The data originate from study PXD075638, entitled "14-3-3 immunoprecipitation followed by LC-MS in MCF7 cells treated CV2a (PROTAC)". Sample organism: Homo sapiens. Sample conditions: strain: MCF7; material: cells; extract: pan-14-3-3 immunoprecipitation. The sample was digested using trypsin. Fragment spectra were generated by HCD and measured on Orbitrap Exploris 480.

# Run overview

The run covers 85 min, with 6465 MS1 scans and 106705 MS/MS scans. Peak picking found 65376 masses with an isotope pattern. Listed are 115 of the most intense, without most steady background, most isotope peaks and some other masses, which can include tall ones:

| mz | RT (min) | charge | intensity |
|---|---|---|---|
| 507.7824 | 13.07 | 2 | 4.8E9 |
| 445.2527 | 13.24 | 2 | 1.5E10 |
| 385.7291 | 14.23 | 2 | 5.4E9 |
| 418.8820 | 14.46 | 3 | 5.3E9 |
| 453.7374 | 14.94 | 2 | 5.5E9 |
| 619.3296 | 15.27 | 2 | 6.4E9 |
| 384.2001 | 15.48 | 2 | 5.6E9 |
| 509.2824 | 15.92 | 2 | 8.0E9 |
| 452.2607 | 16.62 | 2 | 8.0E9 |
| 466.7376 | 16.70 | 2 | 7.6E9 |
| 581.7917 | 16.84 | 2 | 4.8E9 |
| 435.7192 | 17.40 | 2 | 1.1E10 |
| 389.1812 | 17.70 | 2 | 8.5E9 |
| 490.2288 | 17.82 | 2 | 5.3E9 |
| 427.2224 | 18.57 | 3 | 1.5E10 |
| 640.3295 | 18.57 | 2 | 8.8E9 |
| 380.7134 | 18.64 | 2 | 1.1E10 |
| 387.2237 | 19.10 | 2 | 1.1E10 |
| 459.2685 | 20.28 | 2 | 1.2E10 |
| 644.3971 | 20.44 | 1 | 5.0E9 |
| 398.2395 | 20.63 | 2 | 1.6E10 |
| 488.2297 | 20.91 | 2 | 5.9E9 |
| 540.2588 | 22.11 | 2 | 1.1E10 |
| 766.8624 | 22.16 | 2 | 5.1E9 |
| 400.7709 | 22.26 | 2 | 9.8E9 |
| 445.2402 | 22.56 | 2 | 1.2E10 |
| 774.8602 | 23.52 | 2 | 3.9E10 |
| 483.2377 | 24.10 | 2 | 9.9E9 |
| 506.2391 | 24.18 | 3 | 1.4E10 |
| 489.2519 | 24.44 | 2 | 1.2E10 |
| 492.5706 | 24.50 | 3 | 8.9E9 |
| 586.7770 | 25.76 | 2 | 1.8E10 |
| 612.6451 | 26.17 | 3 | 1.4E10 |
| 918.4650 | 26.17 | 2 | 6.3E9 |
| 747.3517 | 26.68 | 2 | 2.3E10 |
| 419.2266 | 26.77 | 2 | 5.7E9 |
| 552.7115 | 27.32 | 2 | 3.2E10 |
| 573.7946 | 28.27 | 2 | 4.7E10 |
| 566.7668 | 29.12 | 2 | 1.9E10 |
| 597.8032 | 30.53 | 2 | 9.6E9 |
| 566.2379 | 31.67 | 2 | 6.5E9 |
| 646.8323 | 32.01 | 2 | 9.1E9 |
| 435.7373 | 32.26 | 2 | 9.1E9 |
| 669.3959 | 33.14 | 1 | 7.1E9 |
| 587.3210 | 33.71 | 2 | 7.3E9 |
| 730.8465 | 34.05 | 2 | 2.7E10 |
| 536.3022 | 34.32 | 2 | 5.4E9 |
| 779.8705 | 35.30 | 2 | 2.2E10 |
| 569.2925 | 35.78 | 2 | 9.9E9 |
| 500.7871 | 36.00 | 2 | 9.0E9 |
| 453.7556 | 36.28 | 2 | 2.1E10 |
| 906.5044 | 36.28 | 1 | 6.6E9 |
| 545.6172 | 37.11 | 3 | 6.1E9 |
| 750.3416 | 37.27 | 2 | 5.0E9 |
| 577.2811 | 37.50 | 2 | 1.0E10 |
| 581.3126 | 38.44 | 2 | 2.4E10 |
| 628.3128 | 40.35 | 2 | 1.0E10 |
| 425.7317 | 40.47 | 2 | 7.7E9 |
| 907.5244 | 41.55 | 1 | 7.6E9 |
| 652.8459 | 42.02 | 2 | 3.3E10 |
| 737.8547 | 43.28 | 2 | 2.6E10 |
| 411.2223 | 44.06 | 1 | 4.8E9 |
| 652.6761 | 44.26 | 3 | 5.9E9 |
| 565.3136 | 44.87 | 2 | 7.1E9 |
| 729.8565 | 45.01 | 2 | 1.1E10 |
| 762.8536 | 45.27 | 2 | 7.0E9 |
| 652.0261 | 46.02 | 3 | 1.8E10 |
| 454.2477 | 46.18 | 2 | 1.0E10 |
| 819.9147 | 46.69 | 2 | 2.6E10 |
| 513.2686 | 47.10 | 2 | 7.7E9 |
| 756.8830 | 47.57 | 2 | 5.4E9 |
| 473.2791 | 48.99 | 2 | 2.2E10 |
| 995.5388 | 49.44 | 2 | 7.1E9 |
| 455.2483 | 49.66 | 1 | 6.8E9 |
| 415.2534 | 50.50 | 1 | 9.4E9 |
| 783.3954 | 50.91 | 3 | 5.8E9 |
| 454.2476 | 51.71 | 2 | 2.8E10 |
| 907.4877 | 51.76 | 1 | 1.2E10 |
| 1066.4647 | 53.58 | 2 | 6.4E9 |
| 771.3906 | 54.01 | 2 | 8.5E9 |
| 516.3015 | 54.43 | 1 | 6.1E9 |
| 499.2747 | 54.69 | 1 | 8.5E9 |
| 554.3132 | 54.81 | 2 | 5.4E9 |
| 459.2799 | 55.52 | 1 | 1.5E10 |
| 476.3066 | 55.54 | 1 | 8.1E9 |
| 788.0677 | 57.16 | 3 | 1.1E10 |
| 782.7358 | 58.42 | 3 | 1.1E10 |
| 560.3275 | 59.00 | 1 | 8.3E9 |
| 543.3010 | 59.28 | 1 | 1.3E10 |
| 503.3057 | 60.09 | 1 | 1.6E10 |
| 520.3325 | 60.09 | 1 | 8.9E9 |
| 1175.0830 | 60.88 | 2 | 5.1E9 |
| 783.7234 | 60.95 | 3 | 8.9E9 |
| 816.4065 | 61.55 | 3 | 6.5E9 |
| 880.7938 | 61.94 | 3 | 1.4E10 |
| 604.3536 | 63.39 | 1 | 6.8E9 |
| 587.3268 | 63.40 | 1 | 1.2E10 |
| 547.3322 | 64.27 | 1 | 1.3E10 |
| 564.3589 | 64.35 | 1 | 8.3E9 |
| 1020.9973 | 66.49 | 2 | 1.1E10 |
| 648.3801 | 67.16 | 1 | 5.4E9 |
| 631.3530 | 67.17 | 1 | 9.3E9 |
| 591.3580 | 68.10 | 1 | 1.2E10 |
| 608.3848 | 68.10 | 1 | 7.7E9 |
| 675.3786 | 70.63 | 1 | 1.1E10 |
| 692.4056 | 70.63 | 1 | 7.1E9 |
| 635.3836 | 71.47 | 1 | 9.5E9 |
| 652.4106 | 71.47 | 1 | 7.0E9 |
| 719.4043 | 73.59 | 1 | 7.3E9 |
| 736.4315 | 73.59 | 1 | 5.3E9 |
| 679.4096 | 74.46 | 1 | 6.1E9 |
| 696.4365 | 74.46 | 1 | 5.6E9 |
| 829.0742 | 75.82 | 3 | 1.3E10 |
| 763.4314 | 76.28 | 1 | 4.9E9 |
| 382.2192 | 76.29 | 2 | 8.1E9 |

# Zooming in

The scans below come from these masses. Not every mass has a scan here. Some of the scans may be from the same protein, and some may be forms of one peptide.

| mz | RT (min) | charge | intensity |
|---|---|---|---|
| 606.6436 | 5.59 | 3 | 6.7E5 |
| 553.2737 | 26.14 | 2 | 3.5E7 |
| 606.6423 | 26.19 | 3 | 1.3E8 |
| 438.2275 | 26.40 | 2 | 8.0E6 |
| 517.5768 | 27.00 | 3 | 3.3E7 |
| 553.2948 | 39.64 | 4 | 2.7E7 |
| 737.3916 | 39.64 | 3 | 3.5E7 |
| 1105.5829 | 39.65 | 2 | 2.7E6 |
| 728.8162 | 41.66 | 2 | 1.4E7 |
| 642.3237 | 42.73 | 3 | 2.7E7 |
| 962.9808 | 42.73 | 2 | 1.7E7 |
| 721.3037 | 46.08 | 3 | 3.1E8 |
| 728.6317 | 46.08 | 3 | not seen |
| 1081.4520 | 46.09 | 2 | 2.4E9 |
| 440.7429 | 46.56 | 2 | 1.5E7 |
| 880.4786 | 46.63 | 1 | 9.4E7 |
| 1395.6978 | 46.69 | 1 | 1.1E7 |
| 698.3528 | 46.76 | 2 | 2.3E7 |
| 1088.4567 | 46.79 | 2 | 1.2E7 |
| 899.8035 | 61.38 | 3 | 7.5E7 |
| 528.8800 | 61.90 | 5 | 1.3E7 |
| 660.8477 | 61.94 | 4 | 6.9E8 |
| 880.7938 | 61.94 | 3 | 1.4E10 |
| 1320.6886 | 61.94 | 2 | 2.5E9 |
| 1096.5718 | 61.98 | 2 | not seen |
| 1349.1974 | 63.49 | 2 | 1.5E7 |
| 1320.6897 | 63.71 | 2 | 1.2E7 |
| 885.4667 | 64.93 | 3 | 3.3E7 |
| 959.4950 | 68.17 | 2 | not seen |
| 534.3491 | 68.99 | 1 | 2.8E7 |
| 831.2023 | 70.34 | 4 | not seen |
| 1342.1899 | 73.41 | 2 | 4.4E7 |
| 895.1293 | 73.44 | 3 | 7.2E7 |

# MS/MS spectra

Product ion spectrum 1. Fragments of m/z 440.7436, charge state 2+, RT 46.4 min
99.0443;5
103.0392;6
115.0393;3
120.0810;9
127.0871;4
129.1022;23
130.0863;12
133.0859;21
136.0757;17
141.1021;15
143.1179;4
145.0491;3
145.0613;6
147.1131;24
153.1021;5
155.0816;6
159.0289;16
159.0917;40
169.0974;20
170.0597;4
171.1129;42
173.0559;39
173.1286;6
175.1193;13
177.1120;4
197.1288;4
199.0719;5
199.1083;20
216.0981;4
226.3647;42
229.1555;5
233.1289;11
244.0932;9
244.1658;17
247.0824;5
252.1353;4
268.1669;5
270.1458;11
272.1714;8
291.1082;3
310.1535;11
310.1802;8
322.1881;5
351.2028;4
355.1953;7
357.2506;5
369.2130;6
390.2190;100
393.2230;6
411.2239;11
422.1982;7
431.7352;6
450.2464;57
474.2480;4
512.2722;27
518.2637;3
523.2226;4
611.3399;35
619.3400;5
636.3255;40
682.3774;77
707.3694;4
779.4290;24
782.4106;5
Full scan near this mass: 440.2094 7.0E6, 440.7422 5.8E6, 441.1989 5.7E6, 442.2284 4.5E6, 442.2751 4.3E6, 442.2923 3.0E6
Fragment assignments: y1 +K 147.1131, y2 +Y 310.1802, y3 +T 411.2239, y4 +T 512.2722, y5 +V 611.3399, y6 +A 682.3774, y7 +P 779.4290, y7(2+) 390.2190, b2 +TP 199.1083, b3 +A 270.1458, b4 +V 369.2130, y1-H2O 129.1022, y1-NH3 130.0863, b3-H2O 252.1353, b4-H2O 351.2028, a2 171.1129, parent-H2O(2+) 431.7352, int PA-CO 141.1021, int PA 169.0974, int PAV 268.1669, imm Y 136.0757
Best candidate: TPAVTTYK (0.99)
From: Immunoglobulin G-binding protein G (spg, P06654, Streptococcus sp.), a common contaminant

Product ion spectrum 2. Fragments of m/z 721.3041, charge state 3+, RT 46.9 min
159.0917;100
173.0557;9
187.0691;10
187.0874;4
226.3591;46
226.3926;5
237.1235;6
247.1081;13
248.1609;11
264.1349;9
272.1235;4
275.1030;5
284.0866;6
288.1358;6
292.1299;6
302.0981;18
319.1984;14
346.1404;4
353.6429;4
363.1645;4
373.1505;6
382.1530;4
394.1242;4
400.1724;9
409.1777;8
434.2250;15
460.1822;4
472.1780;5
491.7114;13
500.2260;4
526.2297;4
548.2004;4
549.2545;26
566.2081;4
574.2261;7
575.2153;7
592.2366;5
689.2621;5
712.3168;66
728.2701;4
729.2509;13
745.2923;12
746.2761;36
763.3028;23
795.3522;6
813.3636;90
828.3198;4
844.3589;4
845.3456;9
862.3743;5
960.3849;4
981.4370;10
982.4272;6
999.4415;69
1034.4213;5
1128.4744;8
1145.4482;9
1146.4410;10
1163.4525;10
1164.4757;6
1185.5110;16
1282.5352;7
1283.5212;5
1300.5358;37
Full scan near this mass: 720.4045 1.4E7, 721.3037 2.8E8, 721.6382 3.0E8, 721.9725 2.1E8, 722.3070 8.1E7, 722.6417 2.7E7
Fragment assignments: y2 +TK 248.1609, y3 +A 319.1984, y4 +D 434.2250, y5 +D 549.2545, y6 +Y 712.3168, y7 +T 813.3636, y8 +W 999.4415, y8(2+) 500.2260, y10 +GE 1185.5110, y11 +D 1300.5358, b2 +QY 292.1299, b3 +A 363.1645, b5 +ND 592.2366, b7 +NG 763.3028, b8 +V 862.3743, b10 +DG 1034.4213, b11 +E 1163.4525, y7-H2O 795.3522, y8-H2O 981.4370, y8-NH3 982.4272, y8-NH3(2+) 491.7114, y11-H2O 1282.5352, y11-NH3 1283.5212, b2-NH3 275.1030, b3-NH3 346.1404, b4-NH3 460.1822, b5-H2O 574.2261, b5-NH3 575.2153, b7-H2O 745.2923, b7-NH3 746.2761, b8-H2O 844.3589, b8-NH3 845.3456, b11-H2O 1145.4482, b11-NH3 1146.4410, a2 264.1349, int DG 173.0557, int GVD 272.1235, int DGE-H2O 284.0866, int WT 288.1358, int DGE 302.0981, int GEW 373.1505, int YDD 394.1242, imm W 159.0917
Best candidate: QYANDNGVDGEWTYDDATK (0.99)
From: Immunoglobulin G-binding protein G (spg, P06654, Streptococcus sp.), a common contaminant

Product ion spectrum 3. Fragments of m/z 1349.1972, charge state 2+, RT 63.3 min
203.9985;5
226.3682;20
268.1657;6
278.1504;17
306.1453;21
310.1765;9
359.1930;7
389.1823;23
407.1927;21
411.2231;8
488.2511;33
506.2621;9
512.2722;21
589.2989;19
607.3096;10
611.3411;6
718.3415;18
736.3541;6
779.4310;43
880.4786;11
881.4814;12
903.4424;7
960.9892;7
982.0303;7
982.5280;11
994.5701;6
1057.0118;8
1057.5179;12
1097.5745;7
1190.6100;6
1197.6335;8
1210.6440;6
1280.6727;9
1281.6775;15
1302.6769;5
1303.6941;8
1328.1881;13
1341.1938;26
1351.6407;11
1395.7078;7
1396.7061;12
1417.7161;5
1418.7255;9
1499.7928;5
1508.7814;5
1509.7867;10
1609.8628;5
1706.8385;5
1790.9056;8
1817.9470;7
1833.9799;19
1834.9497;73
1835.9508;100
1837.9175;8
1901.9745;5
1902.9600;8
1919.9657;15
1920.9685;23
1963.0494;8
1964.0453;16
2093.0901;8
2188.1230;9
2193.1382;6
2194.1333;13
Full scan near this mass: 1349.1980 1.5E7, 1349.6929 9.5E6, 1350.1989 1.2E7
Compared with scan 1, this peptide measures about 1816.91 Da heavier. Recurring here: that scan's y2, y3, y4, y5 and y7.
Fragment assignments: y2 +YK 310.1765, y3 +T 411.2231, y4 +T 512.2722, y5 +V 611.3411, y7 +PA 779.4310, y8 +T 880.4786, y12 1280.6727, y13 +D 1395.7078, y14 +I 1508.7814, b2 +[Carbamidomethyl]-TF 306.1453, b3 +T 407.1927, b4 +V 506.2621, b5 +T 607.3096, b6 +E 736.3541, b12 1417.7161, b3-H2O 389.1823, b4-H2O 488.2511, b5-H2O 589.2989, b6-H2O 718.3415, a2 278.1504, int PAV 268.1657, int TEK 359.1930, y8 isotope 881.4814
Best candidate: [Carbamidomethyl]-TFTVTEKPEVIDASELTPAVTTYK (0.70)
From: Immunoglobulin G-binding protein G (spg, P06654, Streptococcus sp.), a common contaminant, if the peptide is right

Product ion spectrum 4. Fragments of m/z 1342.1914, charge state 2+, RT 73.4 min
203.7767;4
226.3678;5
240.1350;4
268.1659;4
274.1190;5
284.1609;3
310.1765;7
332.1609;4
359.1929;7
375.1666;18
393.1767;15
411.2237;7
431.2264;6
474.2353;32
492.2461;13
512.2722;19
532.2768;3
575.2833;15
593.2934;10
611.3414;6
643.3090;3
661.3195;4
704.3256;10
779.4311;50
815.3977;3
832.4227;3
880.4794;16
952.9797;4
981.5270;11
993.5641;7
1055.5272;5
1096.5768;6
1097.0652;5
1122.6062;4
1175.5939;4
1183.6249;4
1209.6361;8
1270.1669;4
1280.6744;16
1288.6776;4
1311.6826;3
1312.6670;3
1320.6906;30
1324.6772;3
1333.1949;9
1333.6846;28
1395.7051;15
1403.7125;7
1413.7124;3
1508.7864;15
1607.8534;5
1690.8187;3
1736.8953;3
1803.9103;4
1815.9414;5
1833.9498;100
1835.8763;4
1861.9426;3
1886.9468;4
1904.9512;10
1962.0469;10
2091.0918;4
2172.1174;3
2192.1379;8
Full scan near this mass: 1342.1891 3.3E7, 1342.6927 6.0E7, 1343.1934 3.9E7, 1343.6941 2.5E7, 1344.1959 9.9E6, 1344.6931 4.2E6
Against scan 1, this peptide measures about 1802.90 Da heavier. Shared peaks include that scan's y2, y3, y4, y5 and y7. Shifted by that mass: scan 1's b4 to 2172.1174 (b20 here).
Fragment assignments: y2 +YK 310.1765, y3 +T 411.2237, y4 +T 512.2722, y5 +V 611.3414, y7 +PA 779.4311, y8 +T 880.4794, y9 +L 993.5641, y10 +E 1122.6062, y11 +S 1209.6361, y12 +A 1280.6744, y13 +D 1395.7051, y14 +I 1508.7864, y15 +V 1607.8534, y16 +E 1736.8953, y17 +P 1833.9498, y18 +K 1962.0469, y18(2+) 981.5270, y19 +E 2091.0918, y20 +T 2192.1379, y20(2+) 1096.5768, y23(2+) +FTV 1270.1669, b3 +[Carbamyl]-TFT 393.1767, b4 +V 492.2461, b5 +T 593.2934, b10 1175.5939, b11 +I 1288.6776, b12 +D 1403.7125, b15 +ASE 1690.8187, b16 +L 1803.9103, b17 +T 1904.9512, b17(2+) 952.9797, b20 +PAV 2172.1174, y17-H2O 1815.9414, b2-H2O 274.1190, b3-H2O 375.1666, b4-H2O 474.2353, b5-H2O 575.2833, b6-H2O 704.3256, b7-H2O 832.4227, b17-H2O 1886.9468, parent-H2O(2+) 1333.1949, parent-NH3(2+) 1333.6846, int PAV 268.1659, int TEK 359.1929
Best candidate: [Carbamyl]-TFTVTEKPEVIDASELTPAVTTYK (0.90)
From: Immunoglobulin G-binding protein G (spg, P06654, Streptococcus sp.), a common contaminant

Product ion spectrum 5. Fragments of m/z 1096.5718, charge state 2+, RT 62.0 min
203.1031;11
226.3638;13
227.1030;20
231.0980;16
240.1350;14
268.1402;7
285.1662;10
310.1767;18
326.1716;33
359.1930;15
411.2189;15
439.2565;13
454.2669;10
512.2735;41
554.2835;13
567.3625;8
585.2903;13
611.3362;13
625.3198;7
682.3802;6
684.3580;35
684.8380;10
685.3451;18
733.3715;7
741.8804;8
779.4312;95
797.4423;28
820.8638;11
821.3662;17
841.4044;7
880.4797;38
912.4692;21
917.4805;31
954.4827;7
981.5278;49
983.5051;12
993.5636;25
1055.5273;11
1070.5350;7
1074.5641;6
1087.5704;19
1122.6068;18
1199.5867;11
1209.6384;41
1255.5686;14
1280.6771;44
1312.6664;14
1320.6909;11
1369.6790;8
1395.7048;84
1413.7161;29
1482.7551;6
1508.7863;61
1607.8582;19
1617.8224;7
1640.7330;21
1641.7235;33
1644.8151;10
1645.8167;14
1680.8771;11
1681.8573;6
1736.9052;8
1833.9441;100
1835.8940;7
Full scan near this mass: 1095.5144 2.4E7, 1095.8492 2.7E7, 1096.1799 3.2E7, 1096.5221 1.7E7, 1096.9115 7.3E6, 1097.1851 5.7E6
Compared with scan 1, the neutral mass is about 1311.66 Da heavier. The peaks in common include scan 1's y2, y4, y5, y6 and y7. Moved by the same mass: that scan's b4 to 1680.8771 (b16 here).
Fragment assignments: y2 +YK 310.1767, y4 +TT 512.2735, y5 +V 611.3362, y6 +A 682.3802, y7 +P 779.4312, y8 +T 880.4797, y9 +L 993.5636, y10 +E 1122.6068, y11 +S 1209.6384, y12 +A 1280.6771, y13 +D 1395.7048, y14 +I 1508.7863, y15 +V 1607.8582, y16 +E 1736.9052, y17 +P 1833.9441, y17(2+) 917.4805, y18(2+) +K 981.5278, b2 +TE 231.0980, b3 +K 359.1930, b5 +PE 585.2903, b6 +V 684.3580, b7 +I 797.4423, b8 +D 912.4692, b9 +A 983.5051, b10 +S 1070.5350, b11 +E 1199.5867, b12 +L 1312.6664, b13 +T 1413.7161, b16 +PAV 1680.8771, a2 203.1031, parent-H2O(2+) 1087.5704, int PE 227.1030, int PEV 326.1716, int PEVI 439.2565, int KPEV 454.2669, int PEVID 554.2835, int PEVIDA 625.3198
Best candidate: TEKPEVIDASELTPAVTTYK (0.99)
From: Immunoglobulin G-binding protein G (spg, P06654, Streptococcus sp.), a common contaminant

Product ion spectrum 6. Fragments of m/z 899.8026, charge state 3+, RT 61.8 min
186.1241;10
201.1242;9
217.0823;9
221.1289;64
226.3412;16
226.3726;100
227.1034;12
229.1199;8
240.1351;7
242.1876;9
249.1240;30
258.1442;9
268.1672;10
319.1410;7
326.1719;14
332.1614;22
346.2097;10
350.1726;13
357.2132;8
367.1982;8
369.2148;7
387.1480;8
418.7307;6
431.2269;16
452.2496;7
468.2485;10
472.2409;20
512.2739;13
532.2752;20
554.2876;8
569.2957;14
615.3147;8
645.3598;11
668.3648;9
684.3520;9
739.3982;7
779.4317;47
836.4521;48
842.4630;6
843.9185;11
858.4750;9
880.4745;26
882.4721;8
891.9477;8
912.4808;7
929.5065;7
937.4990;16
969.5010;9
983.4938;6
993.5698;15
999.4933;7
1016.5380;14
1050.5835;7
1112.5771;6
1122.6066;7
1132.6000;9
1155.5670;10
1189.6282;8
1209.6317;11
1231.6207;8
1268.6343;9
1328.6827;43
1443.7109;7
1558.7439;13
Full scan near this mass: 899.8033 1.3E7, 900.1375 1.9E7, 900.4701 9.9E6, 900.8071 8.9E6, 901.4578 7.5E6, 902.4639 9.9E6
Fragment assignments: none
Best candidate: unassigned

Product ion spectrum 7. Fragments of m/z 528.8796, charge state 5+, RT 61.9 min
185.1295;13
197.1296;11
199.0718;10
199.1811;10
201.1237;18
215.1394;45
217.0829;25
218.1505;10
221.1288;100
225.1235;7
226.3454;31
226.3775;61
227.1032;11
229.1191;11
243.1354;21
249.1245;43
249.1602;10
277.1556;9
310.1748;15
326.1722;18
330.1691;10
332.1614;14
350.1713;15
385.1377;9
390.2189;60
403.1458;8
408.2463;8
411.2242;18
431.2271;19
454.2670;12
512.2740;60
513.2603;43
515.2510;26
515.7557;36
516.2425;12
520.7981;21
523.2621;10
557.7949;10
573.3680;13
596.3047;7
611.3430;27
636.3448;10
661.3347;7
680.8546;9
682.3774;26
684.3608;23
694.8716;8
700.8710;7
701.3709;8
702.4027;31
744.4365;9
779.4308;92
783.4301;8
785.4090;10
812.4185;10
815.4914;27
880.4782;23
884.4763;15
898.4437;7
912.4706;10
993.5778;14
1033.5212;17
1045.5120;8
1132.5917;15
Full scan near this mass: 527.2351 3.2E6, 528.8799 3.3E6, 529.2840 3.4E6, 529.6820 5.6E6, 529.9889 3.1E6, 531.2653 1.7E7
Relative to scan 4, this peptide measures about 43.01 Da lighter. The peaks in common include scan 4's y2, y3, y4, y5, y7 and y8. Moved by the same mass: that scan's b3 to 350.1713, b10 to 1132.5917.
Fragment assignments: y2 +YK 310.1748, y3 +T 411.2242, y4 +T 512.2740, y5 +V 611.3430, y6 +A 682.3774, y7 +P 779.4308, y7(2+) 390.2189, y8 +T 880.4782, b2 +TF 249.1245, b3 +T 350.1713, b9 1033.5212, b10 +V 1132.5917, b12(2+) +ID 680.8546, b3-H2O 332.1614, b4-H2O 431.2271, b10-H2O(2+) 557.7949, a2 221.1288, int LT-H2O 197.1296, int SE-H2O 199.0718, int TV 201.1237, int LT 215.1394, int SE 217.0829, int EL-H2O 225.1235, int PE 227.1032, int EV 229.1191, int EL 243.1354, int PEV 326.1722, int VTE 330.1691, int DASE 403.1458, int KPEV 454.2670
Best candidate: TFTVTEKPEVIDASELTPAVTTYK (0.99)
From: Immunoglobulin G-binding protein G (spg, P06654, Streptococcus sp.), a common contaminant

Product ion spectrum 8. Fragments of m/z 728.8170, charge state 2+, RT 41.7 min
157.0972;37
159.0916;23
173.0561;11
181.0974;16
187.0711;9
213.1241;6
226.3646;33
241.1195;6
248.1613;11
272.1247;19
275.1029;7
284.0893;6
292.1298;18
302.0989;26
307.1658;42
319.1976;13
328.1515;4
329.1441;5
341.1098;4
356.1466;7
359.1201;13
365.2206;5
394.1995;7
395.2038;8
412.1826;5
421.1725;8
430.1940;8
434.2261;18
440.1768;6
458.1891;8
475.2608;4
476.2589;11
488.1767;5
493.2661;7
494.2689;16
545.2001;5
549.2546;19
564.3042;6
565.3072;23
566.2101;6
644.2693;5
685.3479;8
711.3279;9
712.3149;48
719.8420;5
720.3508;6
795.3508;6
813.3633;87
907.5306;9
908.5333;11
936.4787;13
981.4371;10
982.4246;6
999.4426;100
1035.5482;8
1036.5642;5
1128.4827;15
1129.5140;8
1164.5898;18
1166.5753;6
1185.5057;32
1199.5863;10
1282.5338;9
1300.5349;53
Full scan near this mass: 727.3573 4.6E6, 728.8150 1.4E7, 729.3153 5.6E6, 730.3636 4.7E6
Compared with scan 2, this peptide measures about 705.27 Da lighter. The peaks in common include scan 2's y3, y4, y5, y6, y7, y8, y10 and y11. Shifted by that mass: scan 2's b8 to 157.0972 (b2 here), b10 to 329.1441 (b4 here), b11 to 458.1891 (b5 here).
Fragment assignments: y2 +TK 248.1613, y3 +A 319.1976, y4 +D 434.2261, y5 +D 549.2546, y6 +Y 712.3149, y7 +T 813.3633, y8 +W 999.4426, y9 +E 1128.4827, y10 +G 1185.5057, y11 +D 1300.5349, b2 +GV 157.0972, b3 +D 272.1247, b4 +G 329.1441, b5 +E 458.1891, b6 +W 644.2693, y7-H2O 795.3508, y8-H2O 981.4371, y8-NH3 982.4246, y11-H2O 1282.5338, b5-H2O 440.1768, a5 430.1940, int DG 173.0561, int GE 187.0711, int DGE-H2O 284.0893, int DGE 302.0989, int DGEW 488.1767, imm W 159.0916
Best candidate: GVDGEWTYDDATK (0.99)
From: Immunoglobulin G-binding protein G (spg, P06654, Streptococcus sp.), a common contaminant

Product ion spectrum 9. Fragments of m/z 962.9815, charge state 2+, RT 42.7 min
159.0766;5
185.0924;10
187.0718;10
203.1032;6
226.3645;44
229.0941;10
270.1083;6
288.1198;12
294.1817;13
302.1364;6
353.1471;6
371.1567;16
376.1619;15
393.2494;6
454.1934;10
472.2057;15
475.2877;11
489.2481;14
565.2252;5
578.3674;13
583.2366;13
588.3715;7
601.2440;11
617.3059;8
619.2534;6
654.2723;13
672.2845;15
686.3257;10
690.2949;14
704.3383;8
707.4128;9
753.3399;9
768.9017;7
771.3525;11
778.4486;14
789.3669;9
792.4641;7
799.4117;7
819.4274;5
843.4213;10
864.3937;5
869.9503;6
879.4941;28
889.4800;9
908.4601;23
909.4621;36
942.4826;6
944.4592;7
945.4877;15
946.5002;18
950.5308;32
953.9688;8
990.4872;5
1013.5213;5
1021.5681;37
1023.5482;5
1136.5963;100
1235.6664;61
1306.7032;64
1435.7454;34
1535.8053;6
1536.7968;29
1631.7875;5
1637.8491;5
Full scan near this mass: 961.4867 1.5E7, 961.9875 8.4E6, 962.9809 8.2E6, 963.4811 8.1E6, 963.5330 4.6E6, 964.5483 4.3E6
Fragment assignments: y2 +FK 294.1817, y3 +V 393.2494, y4 +K[Carbamidomethyl] 578.3674, y5 +E 707.4128, y6 +A 778.4486, y7 +T 879.4941, y8 +A 950.5308, y9 +A 1021.5681, y10 +D 1136.5963, y11 +V 1235.6664, y12 +A 1306.7032, y13 +E 1435.7454, y14 +T 1536.7968, y14(2+) 768.9017, y15 +T 1637.8491, y15(2+) 819.4274, y16(2+) +T 869.9503, b2 +GE 187.0718, b3 +T 288.1198, b6 +TTE 619.2534, b7 +A 690.2949, b8 +V 789.3669, b16 1631.7875, b3-H2O 270.1083, b4-H2O 371.1567, b5-H2O 472.2057, b6-H2O 601.2440, b7-H2O 672.2845, b8-H2O 771.3525, a2 159.0766, parent-H2O(2+) 953.9688, int TT-H2O 185.0924, int TT 203.1032, int TEA 302.1364
Best candidate: GETTTEAVDAATAEK[Carbamidomethyl]VFK (0.90)
From: Immunoglobulin G-binding protein G (spg, P06654, Streptococcus sp.), a common contaminant

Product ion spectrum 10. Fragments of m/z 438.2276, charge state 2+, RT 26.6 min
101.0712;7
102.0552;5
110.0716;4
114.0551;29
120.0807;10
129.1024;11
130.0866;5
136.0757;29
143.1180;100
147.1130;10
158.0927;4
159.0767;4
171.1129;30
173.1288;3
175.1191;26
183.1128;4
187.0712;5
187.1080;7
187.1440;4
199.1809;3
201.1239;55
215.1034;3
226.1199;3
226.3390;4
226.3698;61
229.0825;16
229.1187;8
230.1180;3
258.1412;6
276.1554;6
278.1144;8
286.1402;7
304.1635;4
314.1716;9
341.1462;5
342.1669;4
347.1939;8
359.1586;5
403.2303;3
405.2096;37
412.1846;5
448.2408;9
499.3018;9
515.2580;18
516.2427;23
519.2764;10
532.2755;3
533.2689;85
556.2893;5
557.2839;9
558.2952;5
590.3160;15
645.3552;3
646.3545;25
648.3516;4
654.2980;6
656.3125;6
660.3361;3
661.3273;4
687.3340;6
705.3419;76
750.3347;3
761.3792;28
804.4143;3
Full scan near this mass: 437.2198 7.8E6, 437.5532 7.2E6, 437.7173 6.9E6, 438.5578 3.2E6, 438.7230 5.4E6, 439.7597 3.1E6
Fragment assignments: y1 +K 147.1130, y2 +E 276.1554, y3 +A 347.1939, y4 +T 448.2408, y5 +A 519.2764, y6 +A 590.3160, y7 +D 705.3419, y8 +V 804.4143, b2 +AV 171.1129, b3 +D 286.1402, y1-H2O 129.1024, y1-NH3 130.0866, y7-H2O 687.3340, a2 143.1180, int DAAT 359.1586, imm E 102.0552
Best candidate: AVDAATAEK (0.99)
From: Immunoglobulin G-binding protein G (spg, P06654, Streptococcus sp.), a common contaminant

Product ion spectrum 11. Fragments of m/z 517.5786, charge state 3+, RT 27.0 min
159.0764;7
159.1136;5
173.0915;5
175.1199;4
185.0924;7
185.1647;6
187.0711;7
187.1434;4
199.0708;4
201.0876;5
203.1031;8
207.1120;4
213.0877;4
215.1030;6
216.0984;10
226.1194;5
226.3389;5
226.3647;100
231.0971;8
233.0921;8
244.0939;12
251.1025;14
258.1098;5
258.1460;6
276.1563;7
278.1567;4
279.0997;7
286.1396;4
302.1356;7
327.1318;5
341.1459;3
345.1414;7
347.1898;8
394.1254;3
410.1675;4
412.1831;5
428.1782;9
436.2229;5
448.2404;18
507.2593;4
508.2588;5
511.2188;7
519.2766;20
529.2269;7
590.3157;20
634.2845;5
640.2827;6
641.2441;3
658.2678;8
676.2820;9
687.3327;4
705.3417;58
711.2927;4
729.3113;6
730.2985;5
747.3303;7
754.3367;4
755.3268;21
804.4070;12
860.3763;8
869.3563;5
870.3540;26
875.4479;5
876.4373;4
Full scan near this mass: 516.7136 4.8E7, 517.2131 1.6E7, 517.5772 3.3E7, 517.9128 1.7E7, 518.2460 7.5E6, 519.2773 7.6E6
Fragment assignments: y2 +EK 276.1563, y3 +A 347.1898, y4 +T 448.2404, y5 +A 519.2766, y6 +A 590.3157, y7 +D 705.3417, y8 +V 804.4070, y9 +A 875.4479, b2 +[Carbamidomethyl]-GE 244.0939, b3 +T 345.1414, b6 +TTE 676.2820, y2-H2O 258.1460, y7-H2O 687.3327, b3-H2O 327.1318, b4-H2O 428.1782, b5-H2O 529.2269, b6-H2O 658.2678, b7-H2O 729.3113, a2 216.0984, int DAA 258.1098, int AVD 286.1396, int TEA 302.1356
Best candidate: [Carbamidomethyl]-GETTTEAVDAATAEK (0.45); alternatively GE[Carbamidomethyl]TTTEAVDAATAEK (0.25)
The peaks do not settle the modification site.
From: Immunoglobulin G-binding protein G (spg, P06654, Streptococcus sp.), a common contaminant, if the peptide is right

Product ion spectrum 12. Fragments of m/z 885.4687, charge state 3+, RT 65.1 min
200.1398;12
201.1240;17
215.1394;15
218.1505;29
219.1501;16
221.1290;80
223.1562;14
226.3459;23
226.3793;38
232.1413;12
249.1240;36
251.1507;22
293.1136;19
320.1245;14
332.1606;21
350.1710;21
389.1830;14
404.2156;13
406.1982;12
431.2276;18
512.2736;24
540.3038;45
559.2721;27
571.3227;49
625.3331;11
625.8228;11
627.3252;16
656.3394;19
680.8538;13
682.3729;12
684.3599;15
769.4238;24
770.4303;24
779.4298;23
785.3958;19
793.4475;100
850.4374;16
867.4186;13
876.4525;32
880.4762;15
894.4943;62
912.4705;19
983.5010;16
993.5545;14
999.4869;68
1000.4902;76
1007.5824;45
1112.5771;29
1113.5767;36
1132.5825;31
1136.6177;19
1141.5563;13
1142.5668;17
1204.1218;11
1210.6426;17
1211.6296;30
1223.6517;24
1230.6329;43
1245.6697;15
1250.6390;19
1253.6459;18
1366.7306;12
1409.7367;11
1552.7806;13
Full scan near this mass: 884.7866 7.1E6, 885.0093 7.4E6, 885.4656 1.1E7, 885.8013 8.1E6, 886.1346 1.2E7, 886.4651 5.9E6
Relative to scan 7, this peptide measures about 14.02 Da heavier. The peaks in common include that scan's b2, b3, b10, b12(2+), y4, y6, y7 and y8.
Fragment assignments: y4 512.2736, y6 +AV 682.3729, y7 +P 779.4298, y8 +T 880.4762, y9 +L 993.5545, y10 +E[Methyl] 1136.6177, y11 +S 1223.6517, b2 +TF 249.1240, b3 +T 350.1710, b7(2+) 404.2156, b10 +PEV 1132.5825, b11 +I 1245.6697, b12(2+) +D 680.8538, b3-H2O 332.1606, b4-H2O 431.2276, b21-H2O(2+) 1113.5767, a2 221.1290
Best candidate: TFTVTEKPEVIDASE[Methyl]LTPAVTTYK (0.50)
From: Immunoglobulin G-binding protein G (spg, P06654, Streptococcus sp.), a common contaminant, if the peptide is right

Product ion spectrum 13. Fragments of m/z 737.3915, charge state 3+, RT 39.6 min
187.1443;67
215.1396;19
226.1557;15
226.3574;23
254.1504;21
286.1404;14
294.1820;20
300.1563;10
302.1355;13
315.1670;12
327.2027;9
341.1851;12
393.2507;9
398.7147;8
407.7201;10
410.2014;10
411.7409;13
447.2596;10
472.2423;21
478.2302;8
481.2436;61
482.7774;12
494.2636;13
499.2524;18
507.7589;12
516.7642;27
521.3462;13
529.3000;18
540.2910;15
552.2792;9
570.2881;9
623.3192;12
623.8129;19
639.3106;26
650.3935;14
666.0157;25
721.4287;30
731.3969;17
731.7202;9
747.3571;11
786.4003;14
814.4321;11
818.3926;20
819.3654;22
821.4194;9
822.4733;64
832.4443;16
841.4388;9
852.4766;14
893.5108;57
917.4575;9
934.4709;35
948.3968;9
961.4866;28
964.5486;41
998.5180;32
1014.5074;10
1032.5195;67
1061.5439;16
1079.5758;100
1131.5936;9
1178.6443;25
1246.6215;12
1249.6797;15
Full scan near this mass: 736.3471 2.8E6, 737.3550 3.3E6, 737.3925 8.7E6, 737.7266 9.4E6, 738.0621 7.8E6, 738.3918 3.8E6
Fragment assignments: y2 +FK 294.1820, y3 +V 393.2507, y4 +K 521.3462, y5 +E 650.3935, y6 +A 721.4287, y7 +T 822.4733, y7(2+) 411.7409, y8 +A 893.5108, y8(2+) 447.2596, y9 +A 964.5486, y9(2+) 482.7774, y10 +D 1079.5758, y10(2+) 540.2910, y11 +V 1178.6443, y12 +A 1249.6797, y16(2+) 841.4388, y18(2+) +GE 934.4709, y18(3+) 623.3192, y19(2+) +K 998.5180, y19(3+) 666.0157, b2 +TL 215.1396, b5 +KGE 529.3000, b7 +TT 731.3969, b8 +T 832.4443, b9 +E 961.4866, b9(2+) 481.2436, b10 +A 1032.5195, b10(2+) 516.7642, b11 +V 1131.5936, b12 +D 1246.6215, b12(2+) 623.8129, b8-H2O 814.4321, b8-H2O(2+) 407.7201, b9-H2O(2+) 472.2423, b10-H2O 1014.5074, b10-H2O(2+) 507.7589, a2 187.1443, parent-NH3(3+) 731.7202, int AVD 286.1404, int EAV 300.1563, int TEA 302.1355, int KGE 315.1670
Best candidate: TLKGETTTEAVDAATAEKVFK (0.99)
From: Immunoglobulin G-binding protein G (spg, P06654, Streptococcus sp.), a common contaminant

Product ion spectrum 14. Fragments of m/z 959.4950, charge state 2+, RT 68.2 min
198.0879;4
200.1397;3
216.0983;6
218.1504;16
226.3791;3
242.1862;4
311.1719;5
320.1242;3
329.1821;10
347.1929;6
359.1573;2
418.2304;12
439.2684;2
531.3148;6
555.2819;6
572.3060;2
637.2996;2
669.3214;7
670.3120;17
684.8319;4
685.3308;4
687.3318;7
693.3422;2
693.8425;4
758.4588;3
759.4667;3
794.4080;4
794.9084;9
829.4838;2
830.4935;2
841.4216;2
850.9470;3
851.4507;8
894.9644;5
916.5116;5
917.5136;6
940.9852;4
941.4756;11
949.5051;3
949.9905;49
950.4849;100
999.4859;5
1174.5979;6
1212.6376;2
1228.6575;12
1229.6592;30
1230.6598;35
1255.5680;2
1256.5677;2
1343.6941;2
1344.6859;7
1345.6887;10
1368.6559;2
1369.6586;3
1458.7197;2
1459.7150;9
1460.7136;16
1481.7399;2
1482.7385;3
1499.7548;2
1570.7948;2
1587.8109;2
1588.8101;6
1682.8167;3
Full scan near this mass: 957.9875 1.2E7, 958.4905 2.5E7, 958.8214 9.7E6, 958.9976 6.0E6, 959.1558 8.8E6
Fragment assignments: y2 +AK 218.1504, y3 +E 347.1929, y4 +A 418.2304, y5 +L 531.3148, y16(2+) 851.4507, b2 +SQ 216.0983, b13(2+) 693.8425, b14 +L 1499.7548, b15 +A 1570.7948, y2-H2O 200.1397, y3-H2O 329.1821, b2-H2O 198.0879, b13-H2O 1368.6559, b13-NH3 1369.6586, b13-H2O(2+) 684.8319, b13-NH3(2+) 685.3308, b14-H2O 1481.7399, b14-NH3 1482.7385, b16-NH3 1682.8167, b16-H2O(2+) 841.4216, parent-H2O(2+) 949.9905, parent-NH3(2+) 950.4849
Best candidate: SQTPAEDTVKSIELAEAK picked at isotope +1 (0.70)
From: Immunoglobulin G-binding protein G (spg, P06654, Streptococcus sp.), a common contaminant, if the peptide is right

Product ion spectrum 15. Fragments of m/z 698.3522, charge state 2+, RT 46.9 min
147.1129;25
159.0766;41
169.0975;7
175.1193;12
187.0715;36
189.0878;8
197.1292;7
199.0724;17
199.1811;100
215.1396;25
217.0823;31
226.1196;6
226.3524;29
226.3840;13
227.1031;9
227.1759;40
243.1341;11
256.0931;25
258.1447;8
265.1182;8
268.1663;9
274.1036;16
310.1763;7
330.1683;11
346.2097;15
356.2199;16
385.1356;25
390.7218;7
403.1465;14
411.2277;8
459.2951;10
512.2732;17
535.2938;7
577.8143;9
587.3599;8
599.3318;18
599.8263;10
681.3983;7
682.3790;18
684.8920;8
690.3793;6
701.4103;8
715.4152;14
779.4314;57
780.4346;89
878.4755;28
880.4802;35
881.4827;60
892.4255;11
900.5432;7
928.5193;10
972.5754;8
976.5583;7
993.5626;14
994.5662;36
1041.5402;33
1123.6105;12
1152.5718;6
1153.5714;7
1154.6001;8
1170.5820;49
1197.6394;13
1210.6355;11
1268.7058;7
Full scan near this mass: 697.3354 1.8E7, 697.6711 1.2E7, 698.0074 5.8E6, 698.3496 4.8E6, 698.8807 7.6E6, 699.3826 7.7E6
Relative to scan 1, the neutral mass is about 515.22 Da heavier. Recurring here: that scan's y1, y2, y3, y4, y6 and y7.
Fragment assignments: y1 +K 147.1129, y2 +Y 310.1763, y3 +T 411.2277, y4 +T 512.2732, y6 +AV 682.3790, y7 +P 779.4314, y8 +T 880.4802, y9 +L 993.5626, b2 +DA 187.0715, b3 +S 274.1036, b4 +E 403.1465, b3-H2O 256.0931, b4-H2O 385.1356, a2 159.0766, int PAV 268.1663, int SEL 330.1683
Best candidate: DASELTPAVTTYK (0.99)
From: Immunoglobulin G-binding protein G (spg, P06654, Streptococcus sp.), a common contaminant

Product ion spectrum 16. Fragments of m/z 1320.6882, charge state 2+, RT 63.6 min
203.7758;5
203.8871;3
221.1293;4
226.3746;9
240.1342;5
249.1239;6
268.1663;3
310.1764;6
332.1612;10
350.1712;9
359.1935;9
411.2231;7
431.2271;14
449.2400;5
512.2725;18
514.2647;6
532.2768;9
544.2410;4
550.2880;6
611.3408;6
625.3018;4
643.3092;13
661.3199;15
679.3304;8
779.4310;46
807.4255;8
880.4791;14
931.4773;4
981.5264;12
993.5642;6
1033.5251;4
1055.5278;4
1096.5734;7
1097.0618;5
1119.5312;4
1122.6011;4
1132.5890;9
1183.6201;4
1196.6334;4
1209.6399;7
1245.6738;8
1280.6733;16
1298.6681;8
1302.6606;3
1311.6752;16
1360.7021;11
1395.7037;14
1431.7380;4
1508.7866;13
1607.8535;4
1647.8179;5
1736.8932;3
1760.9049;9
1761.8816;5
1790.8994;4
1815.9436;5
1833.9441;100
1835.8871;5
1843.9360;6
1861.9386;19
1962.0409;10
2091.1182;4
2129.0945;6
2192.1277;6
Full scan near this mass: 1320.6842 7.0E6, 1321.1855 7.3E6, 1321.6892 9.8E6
Same neutral mass as scan 7, at another charge, but 2 min later. Recurring here: scan 7's b9, b10, y2, y3, y4, y5, y7 and y8.
Fragment assignments: y2 +YK 310.1764, y3 +T 411.2231, y4 +T 512.2725, y5 +V 611.3408, y7 +PA 779.4310, y8 +T 880.4791, y9 +L 993.5642, y10 +E 1122.6011, y11 +S 1209.6399, y12 +A 1280.6733, y13 +D 1395.7037, y14 +I 1508.7866, y15 +V 1607.8535, y16 +E 1736.8932, y17 +P 1833.9441, y18 +K 1962.0409, y18(2+) 981.5264, y20 +TE 2192.1277, y20(2+) 1096.5734, y22(2+) +TV 1196.6334, b2 +TF 249.1239, b3 +T 350.1712, b4 +V 449.2400, b5 +T 550.2880, b6 +E 679.3304, b7 +K 807.4255, b9 +PE 1033.5251, b10 +V 1132.5890, b11 +I 1245.6738, b12 +D 1360.7021, b13 +A 1431.7380, b15 +SE 1647.8179, b16 +L 1760.9049, b17 +T 1861.9386, b17(2+) 931.4773, b20 +PAV 2129.0945, y17-H2O 1815.9436, b3-H2O 332.1612, b4-H2O 431.2271, b5-H2O 532.2768, b6-H2O 661.3199, b17-H2O 1843.9360, a2 221.1293, parent-H2O(2+) 1311.6752, int PAV 268.1663, int TEK 359.1935
Best candidate: TFTVTEKPEVIDASELTPAVTTYK (0.99)
From: Immunoglobulin G-binding protein G (spg, P06654, Streptococcus sp.), a common contaminant

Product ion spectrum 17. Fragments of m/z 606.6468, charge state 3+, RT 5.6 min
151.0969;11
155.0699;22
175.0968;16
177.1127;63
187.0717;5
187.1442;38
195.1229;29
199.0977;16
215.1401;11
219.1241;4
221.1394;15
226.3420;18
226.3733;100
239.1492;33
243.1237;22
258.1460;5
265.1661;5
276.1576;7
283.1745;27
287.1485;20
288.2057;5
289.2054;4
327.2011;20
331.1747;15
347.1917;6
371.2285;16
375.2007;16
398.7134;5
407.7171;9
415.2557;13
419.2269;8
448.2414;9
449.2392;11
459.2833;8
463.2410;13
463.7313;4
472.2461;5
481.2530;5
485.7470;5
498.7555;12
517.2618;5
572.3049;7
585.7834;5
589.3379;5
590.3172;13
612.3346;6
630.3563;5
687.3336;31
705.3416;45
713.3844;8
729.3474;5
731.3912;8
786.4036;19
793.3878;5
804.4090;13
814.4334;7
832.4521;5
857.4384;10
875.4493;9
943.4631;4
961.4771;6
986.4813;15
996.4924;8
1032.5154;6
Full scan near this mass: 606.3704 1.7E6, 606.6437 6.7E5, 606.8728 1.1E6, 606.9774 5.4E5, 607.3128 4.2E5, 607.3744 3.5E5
Fragment assignments: none
Best candidate: no peptide assigned

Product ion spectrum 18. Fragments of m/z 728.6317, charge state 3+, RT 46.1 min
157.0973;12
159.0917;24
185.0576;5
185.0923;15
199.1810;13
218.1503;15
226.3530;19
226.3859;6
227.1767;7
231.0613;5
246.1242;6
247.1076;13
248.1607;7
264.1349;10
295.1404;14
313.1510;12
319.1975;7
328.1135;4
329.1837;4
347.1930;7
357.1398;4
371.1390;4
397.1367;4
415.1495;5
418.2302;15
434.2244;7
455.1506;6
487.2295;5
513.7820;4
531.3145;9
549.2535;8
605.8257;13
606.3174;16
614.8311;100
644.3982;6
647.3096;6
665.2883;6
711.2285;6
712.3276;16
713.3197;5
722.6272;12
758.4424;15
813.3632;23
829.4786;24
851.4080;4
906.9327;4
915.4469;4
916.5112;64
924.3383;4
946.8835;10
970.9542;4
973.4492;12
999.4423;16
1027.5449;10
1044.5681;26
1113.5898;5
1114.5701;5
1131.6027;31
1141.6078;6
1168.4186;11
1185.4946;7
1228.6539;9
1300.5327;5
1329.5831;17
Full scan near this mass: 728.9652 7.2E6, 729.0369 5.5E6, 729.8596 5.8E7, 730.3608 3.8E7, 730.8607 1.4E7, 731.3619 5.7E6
Compared with scan 2, the neutral mass is about 21.98 Da heavier. Recurring here: scan 2's y2, y3, y4, y5, y7, y8 and y11.
Fragment assignments: y2 +TK 248.1607, y3 +A 319.1975, y4 +D 434.2244, y5 +D 549.2535, y7 +TY 813.3632, y8 +W 999.4423, y11 +DGE 1300.5327, y17(2+) 946.8835, b6-NH3 711.2285, b11-NH3 1168.4186, a2 264.1349, parent-H2O(3+) 722.6272, imm W 159.0917
Best candidate: QYANDNGVDGEWTYDDATK, carrying a sodium ion in place of a proton (+21.982 Da) at an undetermined site (0.90)
From: Immunoglobulin G-binding protein G (spg, P06654, Streptococcus sp.), a common contaminant

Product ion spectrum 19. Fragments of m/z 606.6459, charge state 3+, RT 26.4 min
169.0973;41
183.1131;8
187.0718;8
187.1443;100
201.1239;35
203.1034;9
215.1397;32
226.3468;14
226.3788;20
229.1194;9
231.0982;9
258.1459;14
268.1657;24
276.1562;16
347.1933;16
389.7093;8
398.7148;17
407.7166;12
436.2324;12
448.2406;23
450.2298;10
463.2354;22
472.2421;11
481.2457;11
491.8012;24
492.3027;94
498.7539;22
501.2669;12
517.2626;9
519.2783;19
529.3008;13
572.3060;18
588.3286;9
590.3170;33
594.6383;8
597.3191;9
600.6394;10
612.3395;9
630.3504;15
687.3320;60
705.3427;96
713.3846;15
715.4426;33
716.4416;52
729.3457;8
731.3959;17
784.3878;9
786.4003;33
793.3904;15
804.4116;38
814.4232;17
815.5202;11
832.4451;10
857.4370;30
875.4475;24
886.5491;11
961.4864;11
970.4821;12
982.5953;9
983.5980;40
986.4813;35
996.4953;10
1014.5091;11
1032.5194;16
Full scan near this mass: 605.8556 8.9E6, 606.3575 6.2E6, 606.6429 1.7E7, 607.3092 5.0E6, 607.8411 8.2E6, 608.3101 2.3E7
Fragment assignments: none
Best candidate: no peptide assigned

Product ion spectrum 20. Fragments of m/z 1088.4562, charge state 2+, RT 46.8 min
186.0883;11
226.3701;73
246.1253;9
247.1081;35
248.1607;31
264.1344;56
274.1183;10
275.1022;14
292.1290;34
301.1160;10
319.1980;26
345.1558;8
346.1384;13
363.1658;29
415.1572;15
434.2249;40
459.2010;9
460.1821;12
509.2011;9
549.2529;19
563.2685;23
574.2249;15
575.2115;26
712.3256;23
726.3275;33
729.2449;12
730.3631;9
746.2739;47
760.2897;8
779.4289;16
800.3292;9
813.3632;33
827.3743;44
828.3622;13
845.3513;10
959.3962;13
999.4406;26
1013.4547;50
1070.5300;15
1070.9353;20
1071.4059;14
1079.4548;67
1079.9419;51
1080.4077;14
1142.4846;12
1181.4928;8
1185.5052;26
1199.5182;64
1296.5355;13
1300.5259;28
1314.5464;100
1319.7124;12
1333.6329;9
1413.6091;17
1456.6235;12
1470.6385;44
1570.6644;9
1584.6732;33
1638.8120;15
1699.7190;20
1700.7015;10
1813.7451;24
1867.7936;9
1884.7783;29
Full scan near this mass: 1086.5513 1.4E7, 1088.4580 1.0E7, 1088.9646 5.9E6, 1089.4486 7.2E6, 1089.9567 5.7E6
Fragment assignments: none
Best candidate: none found

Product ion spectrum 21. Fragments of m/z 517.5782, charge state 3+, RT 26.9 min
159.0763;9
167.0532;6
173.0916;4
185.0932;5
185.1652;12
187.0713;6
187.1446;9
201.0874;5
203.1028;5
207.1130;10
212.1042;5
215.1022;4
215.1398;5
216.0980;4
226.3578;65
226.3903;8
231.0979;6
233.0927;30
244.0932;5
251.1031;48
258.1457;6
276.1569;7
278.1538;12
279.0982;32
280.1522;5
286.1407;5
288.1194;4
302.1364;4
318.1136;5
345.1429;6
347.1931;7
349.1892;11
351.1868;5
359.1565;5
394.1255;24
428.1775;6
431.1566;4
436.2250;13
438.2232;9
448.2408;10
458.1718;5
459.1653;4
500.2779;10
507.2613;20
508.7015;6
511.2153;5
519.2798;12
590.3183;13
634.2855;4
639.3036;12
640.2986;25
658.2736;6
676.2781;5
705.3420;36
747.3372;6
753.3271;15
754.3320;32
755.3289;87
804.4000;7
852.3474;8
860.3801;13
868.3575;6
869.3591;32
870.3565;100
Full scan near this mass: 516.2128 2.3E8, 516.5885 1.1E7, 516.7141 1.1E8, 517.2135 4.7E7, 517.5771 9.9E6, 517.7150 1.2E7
Relative to scan 10, this peptide measures about 675.27 Da heavier. Recurring here: scan 10's y2, y3, y4, y5, y6, y7 and y8.
Fragment assignments: y2 +EK 276.1569, y3 +A 347.1931, y4 +T 448.2408, y5 +A 519.2798, y6 +A 590.3183, y7 +D 705.3420, y8 +V 804.4000, y9(2+) +A 438.2232, b2 +[Carbamidomethyl]-GE 244.0932, b3 +T 345.1429, b6 +TTE 676.2781, y2-H2O 258.1457, b4-H2O 428.1775, b6-H2O 658.2736, a2 216.0980
Best candidate: [Carbamidomethyl]-GETTTEAVDAATAEK (0.60); alternatively GE[Carbamidomethyl]TTTEAVDAATAEK (0.10)
The peaks do not settle the modification site.
From: Immunoglobulin G-binding protein G (spg, P06654, Streptococcus sp.), a common contaminant, if the peptide is right

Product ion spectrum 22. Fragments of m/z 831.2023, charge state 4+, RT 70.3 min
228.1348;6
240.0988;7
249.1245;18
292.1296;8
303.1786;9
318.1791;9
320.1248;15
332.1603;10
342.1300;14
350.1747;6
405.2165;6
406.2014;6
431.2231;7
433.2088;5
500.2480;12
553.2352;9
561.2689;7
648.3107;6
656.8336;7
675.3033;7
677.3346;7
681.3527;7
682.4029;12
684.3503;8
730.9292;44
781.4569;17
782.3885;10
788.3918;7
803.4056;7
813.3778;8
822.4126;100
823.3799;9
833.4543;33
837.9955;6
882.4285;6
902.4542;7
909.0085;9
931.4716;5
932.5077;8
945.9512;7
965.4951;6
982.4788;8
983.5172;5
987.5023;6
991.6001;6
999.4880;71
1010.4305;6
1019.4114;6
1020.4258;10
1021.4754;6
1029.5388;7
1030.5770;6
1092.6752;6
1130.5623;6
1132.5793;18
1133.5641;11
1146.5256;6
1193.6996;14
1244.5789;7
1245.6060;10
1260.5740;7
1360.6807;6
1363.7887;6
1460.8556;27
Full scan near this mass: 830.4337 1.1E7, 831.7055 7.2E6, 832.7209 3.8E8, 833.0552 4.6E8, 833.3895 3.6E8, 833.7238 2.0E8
Fragment assignments: y3 +NGK 318.1791, y8 991.6001, y10 +TT 1193.6996, y12 +AV 1363.7887, y12(2+) 682.4029, y13 +P 1460.8556, y13(2+) 730.9292, y14(2+) +T 781.4569, y15(2+) +L 837.9955, b2 +TF 249.1245, b3 +T 350.1747, b10 1132.5793, b12 +ID 1360.6807, b17(2+) 931.4716, b3-H2O 332.1603, b4-H2O 431.2231
Best candidate: TFTVTEKPEVIDASELTPAVTTYK[Carbamidomethyl]LVINGK (0.35)
From: Immunoglobulin G-binding protein G (spg, P06654, Streptococcus sp.), a common contaminant, if the peptide is right

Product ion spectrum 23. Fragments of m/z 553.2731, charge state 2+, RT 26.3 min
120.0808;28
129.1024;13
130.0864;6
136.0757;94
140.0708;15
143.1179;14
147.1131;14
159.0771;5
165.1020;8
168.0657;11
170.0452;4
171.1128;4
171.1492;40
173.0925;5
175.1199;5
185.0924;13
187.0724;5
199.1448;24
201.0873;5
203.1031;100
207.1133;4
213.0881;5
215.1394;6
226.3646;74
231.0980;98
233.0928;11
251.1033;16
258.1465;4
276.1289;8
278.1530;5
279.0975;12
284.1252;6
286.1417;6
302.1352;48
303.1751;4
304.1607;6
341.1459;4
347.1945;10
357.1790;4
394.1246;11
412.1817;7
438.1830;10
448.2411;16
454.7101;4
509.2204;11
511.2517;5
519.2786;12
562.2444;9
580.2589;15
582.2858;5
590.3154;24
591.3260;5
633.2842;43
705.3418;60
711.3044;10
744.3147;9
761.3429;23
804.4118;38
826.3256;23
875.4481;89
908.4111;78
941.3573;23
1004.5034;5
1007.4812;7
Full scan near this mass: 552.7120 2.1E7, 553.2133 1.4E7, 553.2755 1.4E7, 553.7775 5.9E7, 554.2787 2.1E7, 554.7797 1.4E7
Compared with scan 10, the neutral mass is about 230.09 Da heavier. The peaks in common include scan 10's y1, y3, y4, y5, y6, y7 and y8.
Fragment assignments: y1 +K 147.1131, y3 +AE 347.1945, y4 +T 448.2411, y5 +A 519.2786, y6 +A 590.3154, y7 +D 705.3418, y8 +V 804.4118, y9 +A 875.4481, b2 +TE 231.0980, b3 +A 302.1352, y1-H2O 129.1024, y1-NH3 130.0864, y2-H2O 258.1465, b2-H2O 213.0881, b3-H2O 284.1252, a2 203.1031, int AV-CO 143.1179, int DA-CO 159.0771, int AV 171.1128, int AT 173.0925, int DA 187.0724, int EA 201.0873, int AVD 286.1417, int AVDA 357.1790
Best candidate: TEAVDAATAEK (0.99)
From: Immunoglobulin G-binding protein G (spg, P06654, Streptococcus sp.), a common contaminant

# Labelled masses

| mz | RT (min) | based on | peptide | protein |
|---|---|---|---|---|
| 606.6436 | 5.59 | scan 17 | unassigned | - |
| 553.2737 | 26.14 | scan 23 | TEAVDAATAEK | spg of Streptococcus sp., a contaminant |
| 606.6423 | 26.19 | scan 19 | unassigned | - |
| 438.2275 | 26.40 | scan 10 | AVDAATAEK | spg of Streptococcus sp., a contaminant |
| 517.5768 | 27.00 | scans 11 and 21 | [Carbamidomethyl]-GETTTEAVDAATAEK (uncertain) | spg of Streptococcus sp., a contaminant, if the peptide is right |
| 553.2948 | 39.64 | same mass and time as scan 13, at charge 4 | TLKGETTTEAVDAATAEKVFK | spg of Streptococcus sp., a contaminant |
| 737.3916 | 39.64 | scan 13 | TLKGETTTEAVDAATAEKVFK | spg of Streptococcus sp., a contaminant |
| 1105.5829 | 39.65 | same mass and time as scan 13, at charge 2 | TLKGETTTEAVDAATAEKVFK | spg of Streptococcus sp., a contaminant |
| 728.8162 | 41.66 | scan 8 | GVDGEWTYDDATK | spg of Streptococcus sp., a contaminant |
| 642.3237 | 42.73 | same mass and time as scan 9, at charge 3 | GETTTEAVDAATAEK[Carbamidomethyl]VFK | spg of Streptococcus sp., a contaminant |
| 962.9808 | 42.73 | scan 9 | GETTTEAVDAATAEK[Carbamidomethyl]VFK | spg of Streptococcus sp., a contaminant |
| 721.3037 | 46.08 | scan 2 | QYANDNGVDGEWTYDDATK | spg of Streptococcus sp., a contaminant |
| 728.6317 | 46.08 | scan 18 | QYANDNGVDGEWTYDDATK, carrying a sodium ion in place of a proton (+21.982 Da) at an undetermined site | spg of Streptococcus sp., a contaminant |
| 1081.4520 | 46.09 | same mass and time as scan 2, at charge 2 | QYANDNGVDGEWTYDDATK | spg of Streptococcus sp., a contaminant |
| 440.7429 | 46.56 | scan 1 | TPAVTTYK | spg of Streptococcus sp., a contaminant |
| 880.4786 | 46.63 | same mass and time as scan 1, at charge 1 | TPAVTTYK | spg of Streptococcus sp., a contaminant |
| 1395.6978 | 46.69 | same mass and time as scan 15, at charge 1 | DASELTPAVTTYK | spg of Streptococcus sp., a contaminant |
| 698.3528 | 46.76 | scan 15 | DASELTPAVTTYK | spg of Streptococcus sp., a contaminant |
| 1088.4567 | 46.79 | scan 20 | unassigned | - |
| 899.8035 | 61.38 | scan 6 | unassigned | - |
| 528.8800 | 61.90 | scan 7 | TFTVTEKPEVIDASELTPAVTTYK | spg of Streptococcus sp., a contaminant |
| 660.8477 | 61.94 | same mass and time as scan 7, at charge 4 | TFTVTEKPEVIDASELTPAVTTYK | spg of Streptococcus sp., a contaminant |
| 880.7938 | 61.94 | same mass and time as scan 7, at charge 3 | TFTVTEKPEVIDASELTPAVTTYK | spg of Streptococcus sp., a contaminant |
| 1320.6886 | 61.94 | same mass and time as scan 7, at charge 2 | TFTVTEKPEVIDASELTPAVTTYK | spg of Streptococcus sp., a contaminant |
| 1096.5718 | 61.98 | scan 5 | TEKPEVIDASELTPAVTTYK | spg of Streptococcus sp., a contaminant |
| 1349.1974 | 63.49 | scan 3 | [Carbamidomethyl]-TFTVTEKPEVIDASELTPAVTTYK (uncertain) | spg of Streptococcus sp., a contaminant, if the peptide is right |
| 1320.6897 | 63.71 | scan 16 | TFTVTEKPEVIDASELTPAVTTYK | spg of Streptococcus sp., a contaminant |
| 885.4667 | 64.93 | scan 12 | TFTVTEKPEVIDASE[Methyl]LTPAVTTYK (uncertain) | spg of Streptococcus sp., a contaminant, if the peptide is right |
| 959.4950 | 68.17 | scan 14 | SQTPAEDTVKSIELAEAK picked at isotope +1 (uncertain) | spg of Streptococcus sp., a contaminant, if the peptide is right |
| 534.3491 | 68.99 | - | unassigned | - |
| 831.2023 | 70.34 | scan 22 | TFTVTEKPEVIDASELTPAVTTYK[Carbamidomethyl]LVINGK (only a guess) | spg of Streptococcus sp., a contaminant, if the peptide is right |
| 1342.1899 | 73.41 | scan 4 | [Carbamyl]-TFTVTEKPEVIDASELTPAVTTYK | spg of Streptococcus sp., a contaminant |
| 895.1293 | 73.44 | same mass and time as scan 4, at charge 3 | [Carbamyl]-TFTVTEKPEVIDASELTPAVTTYK | spg of Streptococcus sp., a contaminant |

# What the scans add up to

- Scans 1, 2, 4, 5, 7, 8, 9, 10, 13, 15, 16, 18 and 23: 10 peptides of Immunoglobulin G-binding protein G (spg, P06654, Streptococcus sp.), a common contaminant. These scans cover residues 237-300 of its 448 residues. Scans 3, 11, 12, 14, 21 and 22 may belong here too.